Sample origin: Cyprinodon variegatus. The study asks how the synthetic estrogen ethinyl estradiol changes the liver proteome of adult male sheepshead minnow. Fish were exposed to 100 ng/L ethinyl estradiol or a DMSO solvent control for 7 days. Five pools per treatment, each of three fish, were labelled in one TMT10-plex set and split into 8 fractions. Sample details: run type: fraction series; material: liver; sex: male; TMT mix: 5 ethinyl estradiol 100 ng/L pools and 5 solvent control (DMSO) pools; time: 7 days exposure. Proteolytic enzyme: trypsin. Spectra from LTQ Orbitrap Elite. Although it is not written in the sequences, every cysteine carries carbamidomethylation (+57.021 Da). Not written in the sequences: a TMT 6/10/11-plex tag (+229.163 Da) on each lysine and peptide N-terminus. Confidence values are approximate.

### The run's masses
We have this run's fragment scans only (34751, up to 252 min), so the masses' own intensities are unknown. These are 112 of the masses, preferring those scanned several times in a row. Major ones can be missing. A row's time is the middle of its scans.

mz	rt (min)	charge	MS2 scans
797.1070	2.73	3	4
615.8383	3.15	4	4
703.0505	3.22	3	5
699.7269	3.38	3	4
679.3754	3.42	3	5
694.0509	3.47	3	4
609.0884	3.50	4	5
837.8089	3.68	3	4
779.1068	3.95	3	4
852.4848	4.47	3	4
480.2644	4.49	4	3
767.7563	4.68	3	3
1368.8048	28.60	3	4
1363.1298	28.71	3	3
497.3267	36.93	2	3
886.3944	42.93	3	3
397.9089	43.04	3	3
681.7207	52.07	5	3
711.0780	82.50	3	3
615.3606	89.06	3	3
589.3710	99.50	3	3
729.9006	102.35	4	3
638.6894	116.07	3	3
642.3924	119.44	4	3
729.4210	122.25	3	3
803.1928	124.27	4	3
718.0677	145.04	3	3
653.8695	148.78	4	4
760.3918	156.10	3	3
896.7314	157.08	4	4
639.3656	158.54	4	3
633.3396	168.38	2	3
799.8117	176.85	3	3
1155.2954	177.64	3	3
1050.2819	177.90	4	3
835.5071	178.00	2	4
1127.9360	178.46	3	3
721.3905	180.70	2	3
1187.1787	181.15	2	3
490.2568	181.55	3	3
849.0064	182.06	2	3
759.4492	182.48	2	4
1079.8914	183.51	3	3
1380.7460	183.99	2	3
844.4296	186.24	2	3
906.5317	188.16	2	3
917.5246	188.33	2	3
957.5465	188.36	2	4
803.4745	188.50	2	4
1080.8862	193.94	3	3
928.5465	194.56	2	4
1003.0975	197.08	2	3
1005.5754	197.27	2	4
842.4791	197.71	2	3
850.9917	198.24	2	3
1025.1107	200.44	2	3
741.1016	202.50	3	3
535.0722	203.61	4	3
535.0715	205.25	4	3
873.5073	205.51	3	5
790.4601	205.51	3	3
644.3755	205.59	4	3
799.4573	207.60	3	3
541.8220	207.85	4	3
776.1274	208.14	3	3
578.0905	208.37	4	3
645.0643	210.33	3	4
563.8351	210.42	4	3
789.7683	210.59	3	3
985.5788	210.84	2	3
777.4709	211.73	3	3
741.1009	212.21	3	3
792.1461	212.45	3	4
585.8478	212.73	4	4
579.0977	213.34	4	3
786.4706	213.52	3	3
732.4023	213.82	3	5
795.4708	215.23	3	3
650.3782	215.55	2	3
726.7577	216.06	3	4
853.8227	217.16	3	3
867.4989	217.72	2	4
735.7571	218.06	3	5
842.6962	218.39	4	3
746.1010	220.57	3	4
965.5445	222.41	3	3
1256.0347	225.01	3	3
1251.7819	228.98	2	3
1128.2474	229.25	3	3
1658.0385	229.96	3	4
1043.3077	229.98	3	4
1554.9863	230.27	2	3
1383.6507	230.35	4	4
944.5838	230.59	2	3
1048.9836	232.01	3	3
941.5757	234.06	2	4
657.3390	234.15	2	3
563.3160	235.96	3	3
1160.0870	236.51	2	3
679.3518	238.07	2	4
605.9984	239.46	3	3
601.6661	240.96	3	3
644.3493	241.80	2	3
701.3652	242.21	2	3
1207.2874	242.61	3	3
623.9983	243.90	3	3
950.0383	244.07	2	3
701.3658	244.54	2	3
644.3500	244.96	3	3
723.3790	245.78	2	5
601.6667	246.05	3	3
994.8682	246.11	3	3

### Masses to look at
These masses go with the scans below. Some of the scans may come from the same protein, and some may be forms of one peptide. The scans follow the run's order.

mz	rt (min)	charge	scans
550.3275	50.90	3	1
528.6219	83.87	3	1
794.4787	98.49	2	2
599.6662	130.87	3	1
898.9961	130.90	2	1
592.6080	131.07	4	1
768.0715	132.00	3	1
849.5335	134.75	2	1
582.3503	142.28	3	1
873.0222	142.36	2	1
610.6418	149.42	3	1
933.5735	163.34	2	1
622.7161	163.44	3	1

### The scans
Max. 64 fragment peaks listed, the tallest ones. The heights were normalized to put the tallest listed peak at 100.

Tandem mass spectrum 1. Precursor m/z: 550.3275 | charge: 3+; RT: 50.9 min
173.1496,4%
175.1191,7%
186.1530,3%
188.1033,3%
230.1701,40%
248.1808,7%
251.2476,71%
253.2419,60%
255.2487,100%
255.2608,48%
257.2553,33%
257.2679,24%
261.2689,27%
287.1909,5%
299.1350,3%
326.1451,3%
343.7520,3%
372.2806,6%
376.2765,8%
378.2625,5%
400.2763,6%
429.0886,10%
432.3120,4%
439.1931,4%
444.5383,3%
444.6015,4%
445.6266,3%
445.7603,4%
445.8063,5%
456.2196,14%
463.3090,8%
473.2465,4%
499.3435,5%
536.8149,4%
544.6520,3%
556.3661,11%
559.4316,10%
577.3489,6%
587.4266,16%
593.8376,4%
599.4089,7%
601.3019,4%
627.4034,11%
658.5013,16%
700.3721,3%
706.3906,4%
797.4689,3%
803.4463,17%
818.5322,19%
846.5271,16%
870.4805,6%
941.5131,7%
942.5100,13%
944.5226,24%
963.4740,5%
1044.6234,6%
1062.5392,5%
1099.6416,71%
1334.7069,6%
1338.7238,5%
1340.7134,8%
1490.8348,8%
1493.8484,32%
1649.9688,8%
Proposed peptide: KVCPENSK
Confidence in the match: very strong
From: Nuclear migration protein nudC (A0A3Q2FSR3)
Explained peaks: whole tag (230.1701); a3 (818.5322); y5 (803.4463); a2 (658.5013); b1 (587.4266); b3 (846.5271); a1 (559.4316); y1 (376.2765); y2 (463.3090); y3 (577.3489); y6 (963.4740); y7 (1062.5392); b5^2+ (536.8149); b6^2+ (593.8376); y4 (706.3906); precursor-NH3^3+ (544.6520); b2^2+ (343.7520)

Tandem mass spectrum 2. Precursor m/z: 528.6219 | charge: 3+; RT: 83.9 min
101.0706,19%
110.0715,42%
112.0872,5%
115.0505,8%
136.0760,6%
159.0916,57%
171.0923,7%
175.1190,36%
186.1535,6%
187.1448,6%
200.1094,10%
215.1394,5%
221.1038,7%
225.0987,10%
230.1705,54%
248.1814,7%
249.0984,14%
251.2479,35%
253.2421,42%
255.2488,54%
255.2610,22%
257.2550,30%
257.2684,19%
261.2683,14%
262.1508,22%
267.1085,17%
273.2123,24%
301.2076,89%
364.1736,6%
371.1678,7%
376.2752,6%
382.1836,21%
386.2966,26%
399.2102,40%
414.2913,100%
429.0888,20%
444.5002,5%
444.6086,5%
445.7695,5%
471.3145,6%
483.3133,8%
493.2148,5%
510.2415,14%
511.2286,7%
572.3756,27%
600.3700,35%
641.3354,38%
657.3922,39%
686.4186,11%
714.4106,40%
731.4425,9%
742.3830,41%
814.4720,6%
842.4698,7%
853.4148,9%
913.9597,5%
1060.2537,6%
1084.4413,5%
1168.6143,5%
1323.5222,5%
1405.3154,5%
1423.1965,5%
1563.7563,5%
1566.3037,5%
Proposed peptide: ALWGGQTLEHSR
Confidence in the match: very strong
From: Acyl-CoA thioesterase 19 (A0A3Q2GG48)
Explained peaks: b2 (414.2913); b1 (301.2076); imm(W) (159.0916); whole tag (230.1705); imm(H) (110.0715); y6 (742.3830); y3 (399.2102); b5 (714.4106); b4 (657.3922); y5 (641.3354); y1 (175.1190); b3 (600.3700); a3 (572.3756); a2 (386.2966); a1 (273.2123); y2 (262.1508); y3-NH3 (382.1836); imm(Q) (101.0706); int(EH) (267.1085); int(EH-H2O) (249.0984); y4-H2O (510.2415); a5 (686.4186); y3^2+ (200.1094); int(HS) (225.0987); y7-NH3 (853.4148); int(GG) (115.0505); y4-NH3 (511.2286); b6 (842.4698); a6 (814.4720); int(TL-CO) (187.1448); b9-NH3 (1168.6143); int(TL) (215.1394); imm(R-NH3) (112.0872)

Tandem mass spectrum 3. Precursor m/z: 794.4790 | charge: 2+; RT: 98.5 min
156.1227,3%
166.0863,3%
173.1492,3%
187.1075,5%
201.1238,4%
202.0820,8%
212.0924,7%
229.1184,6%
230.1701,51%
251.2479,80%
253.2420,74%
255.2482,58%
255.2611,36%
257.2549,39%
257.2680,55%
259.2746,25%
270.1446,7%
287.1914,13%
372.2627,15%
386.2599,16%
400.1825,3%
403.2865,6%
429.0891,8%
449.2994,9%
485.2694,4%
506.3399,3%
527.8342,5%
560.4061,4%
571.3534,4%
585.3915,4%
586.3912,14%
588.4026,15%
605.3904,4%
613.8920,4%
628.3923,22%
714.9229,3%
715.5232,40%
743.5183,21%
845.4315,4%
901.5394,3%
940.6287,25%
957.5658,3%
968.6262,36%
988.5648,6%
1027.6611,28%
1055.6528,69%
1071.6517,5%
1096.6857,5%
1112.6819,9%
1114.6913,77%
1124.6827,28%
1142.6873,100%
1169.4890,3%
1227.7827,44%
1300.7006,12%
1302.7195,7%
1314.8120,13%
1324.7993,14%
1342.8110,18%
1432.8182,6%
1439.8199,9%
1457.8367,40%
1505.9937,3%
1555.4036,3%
Proposed peptide: GVKPGASSLSNL
Confidence in the match: very strong
From: Acyl-CoA thioesterase 19 (A0A3Q2GG48)
Explained peaks: b8 (1142.6873); a8 (1114.6913); b7 (1055.6528); whole tag (230.1701); a3 (715.5232); b6 (968.6262); b8-H2O (1124.6827); a7 (1027.6611); a6 (940.6287); b9^2+ (628.3923); b3 (743.5183); b10 (1342.8110); b2 (386.2599); b10-H2O (1324.7993); a10 (1314.8120); b1 (287.1914); b11-NH3 (1439.8199); y2-NH3 (229.1184); y9 (845.4315); int(PGASS) (400.1825)

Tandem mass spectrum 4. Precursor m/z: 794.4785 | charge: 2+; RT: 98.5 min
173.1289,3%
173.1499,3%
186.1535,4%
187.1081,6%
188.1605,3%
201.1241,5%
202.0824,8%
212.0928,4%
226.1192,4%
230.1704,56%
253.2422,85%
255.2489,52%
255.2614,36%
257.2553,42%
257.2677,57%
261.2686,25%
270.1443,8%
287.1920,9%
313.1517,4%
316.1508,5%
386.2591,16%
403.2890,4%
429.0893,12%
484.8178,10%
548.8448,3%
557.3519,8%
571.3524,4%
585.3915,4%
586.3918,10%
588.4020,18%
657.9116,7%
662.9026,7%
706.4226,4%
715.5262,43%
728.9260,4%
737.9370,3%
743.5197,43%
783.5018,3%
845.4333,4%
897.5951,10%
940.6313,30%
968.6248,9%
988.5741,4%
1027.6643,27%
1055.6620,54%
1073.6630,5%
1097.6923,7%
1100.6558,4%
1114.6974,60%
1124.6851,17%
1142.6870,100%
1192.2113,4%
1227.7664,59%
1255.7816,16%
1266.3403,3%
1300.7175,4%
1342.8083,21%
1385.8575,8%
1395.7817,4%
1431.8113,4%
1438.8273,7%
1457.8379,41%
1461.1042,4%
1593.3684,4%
The same precursor as scan 3 and at about the same time. Shared peaks include that scan's b1, b2, b3, b6, b7, b8, b10 and y9.
Proposed peptide: GVKPGASSLSNL
Confidence in the match: very strong
From: Acyl-CoA thioesterase 19 (A0A3Q2GG48)
Explained peaks: b8 (1142.6870); a8 (1114.6974); whole tag (230.1704); b7 (1055.6620); a3 (715.5262); b3 (743.5197); a6 (940.6313); a7 (1027.6643); b10 (1342.8083); b8-H2O (1124.6851); b9 (1255.7816); b2 (386.2591); b5 (897.5951); b6^2+ (484.8178); b1 (287.1920); b6 (968.6248); b10-H2O^2+ (662.9026); b11-H2O (1438.8273); y3-NH3 (316.1508); b11^2+ (728.9260); y9 (845.4333); int(PGA) (226.1192); int(PGAS) (313.1517)

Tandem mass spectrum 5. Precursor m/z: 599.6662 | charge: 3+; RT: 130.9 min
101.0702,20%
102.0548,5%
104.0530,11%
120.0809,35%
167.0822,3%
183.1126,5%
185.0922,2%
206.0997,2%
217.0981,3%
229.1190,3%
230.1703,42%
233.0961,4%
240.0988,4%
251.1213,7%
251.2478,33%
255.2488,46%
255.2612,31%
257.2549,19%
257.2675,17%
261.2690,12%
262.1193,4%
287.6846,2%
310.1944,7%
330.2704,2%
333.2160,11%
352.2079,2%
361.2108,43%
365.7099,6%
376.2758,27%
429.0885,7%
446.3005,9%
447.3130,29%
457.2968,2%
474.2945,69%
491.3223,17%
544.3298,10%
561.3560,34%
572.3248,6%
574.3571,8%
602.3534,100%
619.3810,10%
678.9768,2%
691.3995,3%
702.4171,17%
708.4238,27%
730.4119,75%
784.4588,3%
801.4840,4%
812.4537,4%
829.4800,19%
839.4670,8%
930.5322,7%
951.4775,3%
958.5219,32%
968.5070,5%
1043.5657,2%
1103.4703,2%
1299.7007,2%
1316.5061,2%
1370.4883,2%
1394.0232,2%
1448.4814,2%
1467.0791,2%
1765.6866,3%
Proposed peptide: MIQQVEMFNAK
Confidence in the match: very strong
From: Ketohexokinase (A0A3Q2CV54)
Explained peaks: b3 (602.3534); b4 (730.4119); b2 (474.2945); b1 (361.2108); whole tag (230.1703); imm(F) (120.0809); y3 (561.3560); b6 (958.5219); y2 (447.3130); y1 (376.2758); y4 (708.4238); imm(Q) (101.0702); b5 (829.4800); a4 (702.4171); imm(M) (104.0530); a1 (333.2160); y3-NH3 (544.3298); a2 (446.3005); y5 (839.4670); a3 (574.3571); a6 (930.5322); y6 (968.5070); imm(E) (102.0548); a5 (801.4840); int(FN) (262.1193); b5-NH3 (812.4537); int(VE) (229.1190); y6-NH3 (951.4775); y4-NH3 (691.3995)

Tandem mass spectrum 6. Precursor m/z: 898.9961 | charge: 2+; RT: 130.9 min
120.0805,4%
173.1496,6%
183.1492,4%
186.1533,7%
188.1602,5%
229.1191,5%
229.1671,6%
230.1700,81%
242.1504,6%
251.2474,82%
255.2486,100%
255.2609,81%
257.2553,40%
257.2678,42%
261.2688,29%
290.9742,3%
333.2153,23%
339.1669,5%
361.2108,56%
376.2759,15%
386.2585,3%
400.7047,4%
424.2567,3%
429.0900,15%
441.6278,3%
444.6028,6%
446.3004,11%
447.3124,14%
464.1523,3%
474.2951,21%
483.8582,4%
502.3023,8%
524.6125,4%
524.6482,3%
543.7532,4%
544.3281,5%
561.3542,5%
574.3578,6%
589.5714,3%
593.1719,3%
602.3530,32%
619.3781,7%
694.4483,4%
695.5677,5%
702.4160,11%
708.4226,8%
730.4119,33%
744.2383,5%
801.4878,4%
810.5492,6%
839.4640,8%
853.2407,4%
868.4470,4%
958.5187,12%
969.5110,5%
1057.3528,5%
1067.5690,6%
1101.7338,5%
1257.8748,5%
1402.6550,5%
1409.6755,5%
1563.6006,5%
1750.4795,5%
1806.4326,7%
The same neutral mass as scan 5, in a different charge state and at about the same time. The peaks in common include scan 5's b3, b4, b6, y1, y2, y3, y4 and y5.
Proposed peptide: MIQQVEMFNAK
Confidence in the match: very strong
From: Ketohexokinase (A0A3Q2CV54)
Explained peaks: whole tag (230.1700); b1 (361.2108); b4 (730.4119); b3 (602.3530); a1 (333.2153); b2 (474.2951); y1 (376.2759); y2 (447.3124); b6 (958.5187); a4 (702.4160); a2 (446.3004); y5 (839.4640); y4 (708.4226); a3 (574.3578); y7 (1067.5690); y3 (561.3542); y3-NH3 (544.3281); imm(F) (120.0805)

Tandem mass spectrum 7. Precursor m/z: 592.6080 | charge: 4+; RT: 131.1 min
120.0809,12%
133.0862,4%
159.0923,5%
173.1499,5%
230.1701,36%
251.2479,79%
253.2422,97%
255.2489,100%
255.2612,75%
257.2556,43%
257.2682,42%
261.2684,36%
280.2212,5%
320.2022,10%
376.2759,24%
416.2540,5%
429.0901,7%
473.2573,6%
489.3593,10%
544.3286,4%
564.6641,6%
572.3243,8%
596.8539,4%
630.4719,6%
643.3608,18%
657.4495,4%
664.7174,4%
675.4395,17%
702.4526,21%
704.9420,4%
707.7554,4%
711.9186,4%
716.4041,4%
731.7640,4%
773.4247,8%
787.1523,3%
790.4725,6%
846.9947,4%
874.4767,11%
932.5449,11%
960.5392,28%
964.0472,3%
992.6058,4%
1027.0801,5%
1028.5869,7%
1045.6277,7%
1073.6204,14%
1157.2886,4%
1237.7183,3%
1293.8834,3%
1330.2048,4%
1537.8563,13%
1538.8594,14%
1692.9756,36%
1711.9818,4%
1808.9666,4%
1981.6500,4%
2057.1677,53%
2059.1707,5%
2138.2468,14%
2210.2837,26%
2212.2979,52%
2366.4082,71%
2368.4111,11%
Proposed peptide: KDEELFKDWLK
Confidence in the match: very strong
From: Barrier to autointegration nuclear assembly factor 1 (A0A3Q2CQH6)
Explained peaks: whole tag (230.1701); b8 (1692.9756); b4 (960.5392); y1 (376.2759); b2 (702.4526); y3 (675.4395); b5 (1073.6204); imm(F) (120.0809); a4 (932.5449); y2 (489.3593); a5 (1045.6277); y4 (790.4725); imm(W) (159.0923); b3^2+ (416.2540); b10^3+ (664.7174); b8^2+ (846.9947)
Apparently also in the isolation window: DQVAFITGGGSGIGLR [z=3] - b2 (473.2573); b3 (572.3243); b4 (643.3608); y8 (716.4041); y9 (773.4247); y10 (874.4767)

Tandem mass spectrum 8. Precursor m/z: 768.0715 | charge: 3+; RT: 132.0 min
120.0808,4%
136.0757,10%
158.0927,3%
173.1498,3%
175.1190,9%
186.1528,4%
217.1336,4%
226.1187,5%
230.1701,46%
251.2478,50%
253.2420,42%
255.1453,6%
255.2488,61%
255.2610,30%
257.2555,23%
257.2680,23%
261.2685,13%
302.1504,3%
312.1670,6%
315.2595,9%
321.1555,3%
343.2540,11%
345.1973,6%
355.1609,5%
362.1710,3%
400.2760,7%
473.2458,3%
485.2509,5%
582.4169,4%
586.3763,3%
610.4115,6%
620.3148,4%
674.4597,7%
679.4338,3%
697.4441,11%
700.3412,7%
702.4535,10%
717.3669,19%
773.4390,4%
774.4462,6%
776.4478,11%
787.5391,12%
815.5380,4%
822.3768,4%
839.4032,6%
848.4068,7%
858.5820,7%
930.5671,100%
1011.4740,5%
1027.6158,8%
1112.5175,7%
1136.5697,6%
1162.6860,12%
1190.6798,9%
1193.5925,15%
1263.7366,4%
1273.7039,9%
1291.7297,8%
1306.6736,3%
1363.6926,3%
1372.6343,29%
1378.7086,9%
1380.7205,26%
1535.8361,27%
Proposed peptide: DKIDPYTYMPFGSGPR
Confidence in the match: very strong
From: unspecific monooxygenase (A0A3Q2DIY1)
Explained peaks: b4 (930.5671); whole tag (230.1701); y12 (1372.6343); y7 (717.3669); a3 (787.5391); a6 (1162.6860); imm(Y) (136.0757); b2 (702.4535); y1 (175.1190); b6 (1190.6798); b5 (1027.6158); b7 (1291.7297); a2 (674.4597); y7-NH3 (700.3412); y8 (848.4068); y10 (1112.5175); y3-NH3 (312.1670); y2-NH3 (255.1453); b1 (345.1973); y9 (1011.4740); y6 (620.3148); b3 (815.5380); imm(F) (120.0808); a7 (1263.7366); int(PYT) (362.1710); y6-NH3^2+ (302.1504); int(KID) (586.3763); y1-NH3 (158.0927); y5 (473.2458)

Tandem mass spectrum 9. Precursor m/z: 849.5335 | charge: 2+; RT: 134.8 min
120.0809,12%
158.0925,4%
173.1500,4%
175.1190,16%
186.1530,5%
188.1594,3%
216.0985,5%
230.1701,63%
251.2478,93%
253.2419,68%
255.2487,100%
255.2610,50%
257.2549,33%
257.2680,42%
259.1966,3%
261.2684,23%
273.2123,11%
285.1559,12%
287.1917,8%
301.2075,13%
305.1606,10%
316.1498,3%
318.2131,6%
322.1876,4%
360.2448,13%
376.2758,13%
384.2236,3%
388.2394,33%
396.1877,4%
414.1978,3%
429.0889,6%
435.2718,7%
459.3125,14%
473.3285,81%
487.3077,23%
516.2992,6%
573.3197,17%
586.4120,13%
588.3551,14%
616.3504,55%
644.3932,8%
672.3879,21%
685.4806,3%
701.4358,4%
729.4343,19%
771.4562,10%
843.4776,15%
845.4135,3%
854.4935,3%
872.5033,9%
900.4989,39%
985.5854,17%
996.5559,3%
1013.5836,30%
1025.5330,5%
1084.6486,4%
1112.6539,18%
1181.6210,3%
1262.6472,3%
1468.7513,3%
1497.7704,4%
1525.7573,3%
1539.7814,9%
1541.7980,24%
Proposed peptide: ASVEINGLVIPK
Confidence in the match: very strong
From: unspecific monooxygenase (A0A3Q2DIY1)
Explained peaks: y2 (473.3285); whole tag (230.1701); b4 (616.3504); b7 (900.4989); b2 (388.2394); b8 (1013.5836); b3 (487.3077); b5 (729.4343); b9 (1112.6539); a8 (985.5854); b6 (843.4776); a4 (588.3551); a3 (459.3125); y1 (376.2758); y3 (586.4120); b1 (301.2075); a2 (360.2448); int(ING) (285.1559); a1 (273.2123); a5 (701.4358); int(NGLV) (384.2236); int(SVE) (316.1498); int(EING) (414.1978); y4 (685.4806); b8-NH3 (996.5559)
Apparently also in the isolation window: GTQGVVTNFEIFR [z=2] - y1 (175.1190); y2 (322.1876); y3 (435.2718); b3 (516.2992); b4 (573.3197); b5 (672.3879); b6 (771.4562); b7 (872.5033)

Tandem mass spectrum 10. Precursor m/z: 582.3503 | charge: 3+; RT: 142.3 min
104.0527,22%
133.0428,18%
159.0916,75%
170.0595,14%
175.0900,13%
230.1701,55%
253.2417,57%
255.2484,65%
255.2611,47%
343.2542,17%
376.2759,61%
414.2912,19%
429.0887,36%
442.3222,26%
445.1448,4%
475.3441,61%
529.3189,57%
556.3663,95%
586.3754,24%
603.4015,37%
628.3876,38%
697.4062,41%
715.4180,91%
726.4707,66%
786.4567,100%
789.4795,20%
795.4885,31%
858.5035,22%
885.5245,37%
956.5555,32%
Proposed peptide: AIDVSAVAWQVK
Confidence in the match: very strong
From: Ketohexokinase (A0A3Q2CV54)
Explained peaks: b6 (786.4567); b5 (715.4180); imm(W) (159.0916); y2 (475.3441); y1 (376.2759); b3 (529.3189); whole tag (230.1701); b5-H2O (697.4062); b4 (628.3876); b7 (885.5245); y3 (603.4015); b8 (956.5555); y3-NH3 (586.3754); y4 (789.4795); b2 (414.2912)

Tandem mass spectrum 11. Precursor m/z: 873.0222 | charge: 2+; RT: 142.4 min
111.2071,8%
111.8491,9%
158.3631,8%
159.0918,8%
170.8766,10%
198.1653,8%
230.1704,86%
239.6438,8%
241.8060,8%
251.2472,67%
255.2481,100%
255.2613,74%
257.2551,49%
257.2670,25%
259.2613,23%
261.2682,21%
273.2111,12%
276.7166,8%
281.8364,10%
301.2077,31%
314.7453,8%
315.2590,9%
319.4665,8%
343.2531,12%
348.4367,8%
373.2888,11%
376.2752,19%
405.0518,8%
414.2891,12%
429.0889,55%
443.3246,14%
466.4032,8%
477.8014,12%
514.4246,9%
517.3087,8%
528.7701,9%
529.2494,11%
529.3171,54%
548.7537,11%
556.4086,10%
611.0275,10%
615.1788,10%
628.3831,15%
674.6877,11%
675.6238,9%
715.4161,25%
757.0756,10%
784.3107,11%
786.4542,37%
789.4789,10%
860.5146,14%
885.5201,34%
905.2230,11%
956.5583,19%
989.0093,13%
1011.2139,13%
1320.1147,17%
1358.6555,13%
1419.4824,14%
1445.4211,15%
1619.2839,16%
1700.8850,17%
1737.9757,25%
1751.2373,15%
The same neutral mass as scan 10, in a different charge state and at about the same time. Recurring here: scan 10's b3, b4, b5, b6, b7, b8, y1 and y4.
Proposed peptide: AIDVSAVAWQVK
Confidence in the match: very strong
From: Ketohexokinase (A0A3Q2CV54)
Explained peaks: whole tag (230.1704); b3 (529.3171); b6 (786.4542); b7 (885.5201); b1 (301.2077); b5 (715.4161); y1 (376.2752); b8 (956.5583); b4 (628.3831); y5 (860.5146); a1 (273.2111); b2 (414.2891); y4 (789.4789); imm(W) (159.0918)

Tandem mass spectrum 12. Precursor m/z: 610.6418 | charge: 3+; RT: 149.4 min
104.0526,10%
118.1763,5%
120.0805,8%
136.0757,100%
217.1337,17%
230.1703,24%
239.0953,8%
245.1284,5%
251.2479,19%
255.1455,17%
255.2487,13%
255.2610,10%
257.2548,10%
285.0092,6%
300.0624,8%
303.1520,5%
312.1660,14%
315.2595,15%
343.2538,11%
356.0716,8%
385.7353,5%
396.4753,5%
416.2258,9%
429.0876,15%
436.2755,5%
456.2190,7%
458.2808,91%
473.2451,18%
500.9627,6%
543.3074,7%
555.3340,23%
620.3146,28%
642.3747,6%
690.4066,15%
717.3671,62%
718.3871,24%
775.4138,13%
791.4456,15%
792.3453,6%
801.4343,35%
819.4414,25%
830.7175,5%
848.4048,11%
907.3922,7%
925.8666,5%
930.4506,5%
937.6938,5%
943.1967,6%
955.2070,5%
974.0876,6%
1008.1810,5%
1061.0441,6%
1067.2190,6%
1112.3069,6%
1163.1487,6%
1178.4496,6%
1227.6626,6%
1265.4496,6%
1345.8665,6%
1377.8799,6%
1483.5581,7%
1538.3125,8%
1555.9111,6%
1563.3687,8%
Against scan 8, this peptide measures about 472.29 Da lighter. Shared peaks include scan 8's y5, y6, y7 and y8. Shifted by that mass: that scan's b3 to 343.2538 (b1 here), b4 to 458.2808 (b2 here), b5 to 555.3340 (b3 here), b7 to 819.4414 (b5 here).
Proposed peptide: IDPYTYMPFGSGPR
Confidence in the match: very strong
From: unspecific monooxygenase (A0A3Q2DIY1)
Explained peaks: imm(Y) (136.0757); b2 (458.2808); y7 (717.3671); b5-H2O (801.4343); y6 (620.3146); b5 (819.4414); whole tag (230.1703); b3 (555.3340); y5 (473.2451); y2-NH3 (255.1455); int(PF-CO) (217.1337); a5 (791.4456); a1 (315.2595); y3-NH3 (312.1660); b1 (343.2538); y8 (848.4048); imm(M) (104.0526); y4 (416.2258); imm(F) (120.0805); y5-NH3 (456.2190); int(PF) (245.1284)

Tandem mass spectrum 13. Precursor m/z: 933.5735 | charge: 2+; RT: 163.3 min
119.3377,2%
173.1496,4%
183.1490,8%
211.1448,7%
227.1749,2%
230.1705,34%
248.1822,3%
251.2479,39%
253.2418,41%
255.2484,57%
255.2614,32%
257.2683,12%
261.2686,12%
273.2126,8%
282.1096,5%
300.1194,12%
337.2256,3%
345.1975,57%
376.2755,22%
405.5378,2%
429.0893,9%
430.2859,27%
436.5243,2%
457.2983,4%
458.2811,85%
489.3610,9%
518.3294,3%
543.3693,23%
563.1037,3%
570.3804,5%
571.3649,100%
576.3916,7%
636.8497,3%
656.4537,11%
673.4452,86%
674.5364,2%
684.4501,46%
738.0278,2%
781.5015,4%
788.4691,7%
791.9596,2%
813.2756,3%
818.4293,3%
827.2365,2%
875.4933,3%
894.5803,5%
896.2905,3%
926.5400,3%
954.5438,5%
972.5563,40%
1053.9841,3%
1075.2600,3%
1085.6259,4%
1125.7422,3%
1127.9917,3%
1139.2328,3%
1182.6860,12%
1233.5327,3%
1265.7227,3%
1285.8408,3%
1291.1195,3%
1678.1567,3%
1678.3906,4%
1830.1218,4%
Proposed peptide: DLLLPIPSDPSLK
Confidence in the match: very strong
From: Acyl-CoA thioesterase 19 (A0A3Q2GG48)
Explained peaks: b3 (571.3649); y4 (673.4452); b2 (458.2811); b1 (345.1975); b4 (684.4501); y7 (972.5563); whole tag (230.1705); a2 (430.2859); a3 (543.3693); y1 (376.2755); y9 (1182.6860); int(PSD) (300.1194); a4 (656.4537); y2 (489.3610); int(LP-CO) (183.1490); y3 (576.3916); int(LP) (211.1448); y5 (788.4691); b6 (894.5803); y7-H2O (954.5438); int(PSD-H2O) (282.1096); b5 (781.5015); int(LL) (227.1749)

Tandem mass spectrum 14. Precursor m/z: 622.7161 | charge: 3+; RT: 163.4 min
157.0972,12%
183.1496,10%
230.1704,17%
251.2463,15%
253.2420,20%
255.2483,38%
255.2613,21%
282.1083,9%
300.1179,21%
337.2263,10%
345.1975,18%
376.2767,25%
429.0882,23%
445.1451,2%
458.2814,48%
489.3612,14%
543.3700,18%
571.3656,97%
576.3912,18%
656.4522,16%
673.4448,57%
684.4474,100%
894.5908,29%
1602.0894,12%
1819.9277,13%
The same neutral mass as scan 13, in a different charge state and at about the same time. Recurring here: scan 13's b2, b3, b4, b6, y1, y2, y3 and y4.
Proposed peptide: DLLLPIPSDPSLK
Confidence in the match: very strong
From: Acyl-CoA thioesterase 19 (A0A3Q2GG48)
Explained peaks: b4 (684.4474); b3 (571.3656); y4 (673.4448); b2 (458.2814); b6 (894.5908); y1 (376.2767); int(PSD) (300.1179); y3 (576.3912); b1 (345.1975); a3 (543.3700); whole tag (230.1704); a4 (656.4522); y2 (489.3612); y4^2+ (337.2263); int(PSD-H2O) (282.1083)

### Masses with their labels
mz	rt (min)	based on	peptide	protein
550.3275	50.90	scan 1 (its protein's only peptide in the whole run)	KVCPENSK	Nuclear migration protein nudC (A0A3Q2FSR3) (rests on one peptide)
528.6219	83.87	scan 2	ALWGGQTLEHSR	Acyl-CoA thioesterase 19 (A0A3Q2GG48)
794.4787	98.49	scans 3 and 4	GVKPGASSLSNL	Acyl-CoA thioesterase 19 (A0A3Q2GG48)
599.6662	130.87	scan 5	MIQQVEMFNAK	Ketohexokinase (A0A3Q2CV54)
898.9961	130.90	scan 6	MIQQVEMFNAK	Ketohexokinase (A0A3Q2CV54)
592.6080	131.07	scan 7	KDEELFKDWLK	Barrier to autointegration nuclear assembly factor 1 (A0A3Q2CQH6)
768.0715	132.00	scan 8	DKIDPYTYMPFGSGPR	unspecific monooxygenase (A0A3Q2DIY1)
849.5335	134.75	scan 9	ASVEINGLVIPK	unspecific monooxygenase (A0A3Q2DIY1)
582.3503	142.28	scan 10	AIDVSAVAWQVK	Ketohexokinase (A0A3Q2CV54)
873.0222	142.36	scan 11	AIDVSAVAWQVK	Ketohexokinase (A0A3Q2CV54)
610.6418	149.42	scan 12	IDPYTYMPFGSGPR	unspecific monooxygenase (A0A3Q2DIY1)
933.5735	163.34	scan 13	DLLLPIPSDPSLK	Acyl-CoA thioesterase 19 (A0A3Q2GG48)
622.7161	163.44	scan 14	DLLLPIPSDPSLK	Acyl-CoA thioesterase 19 (A0A3Q2GG48)

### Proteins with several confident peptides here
- Scans 2, 3, 4, 13 and 14: 3 peptides of Acyl-CoA thioesterase 19 (A0A3Q2GG48). These scans cover residues 241-253, 318-329 and 349-360 of its 360 residues.
- Scans 5, 6, 10 and 11: 2 peptides of Ketohexokinase (A0A3Q2CV54). These scans cover residues 81-92 and 150-160 of its 301 residues.
- Scans 8, 9 and 12: 3 peptides of unspecific monooxygenase (A0A3Q2DIY1). These scans cover residues 27-38 and 73-88 of its 145 residues.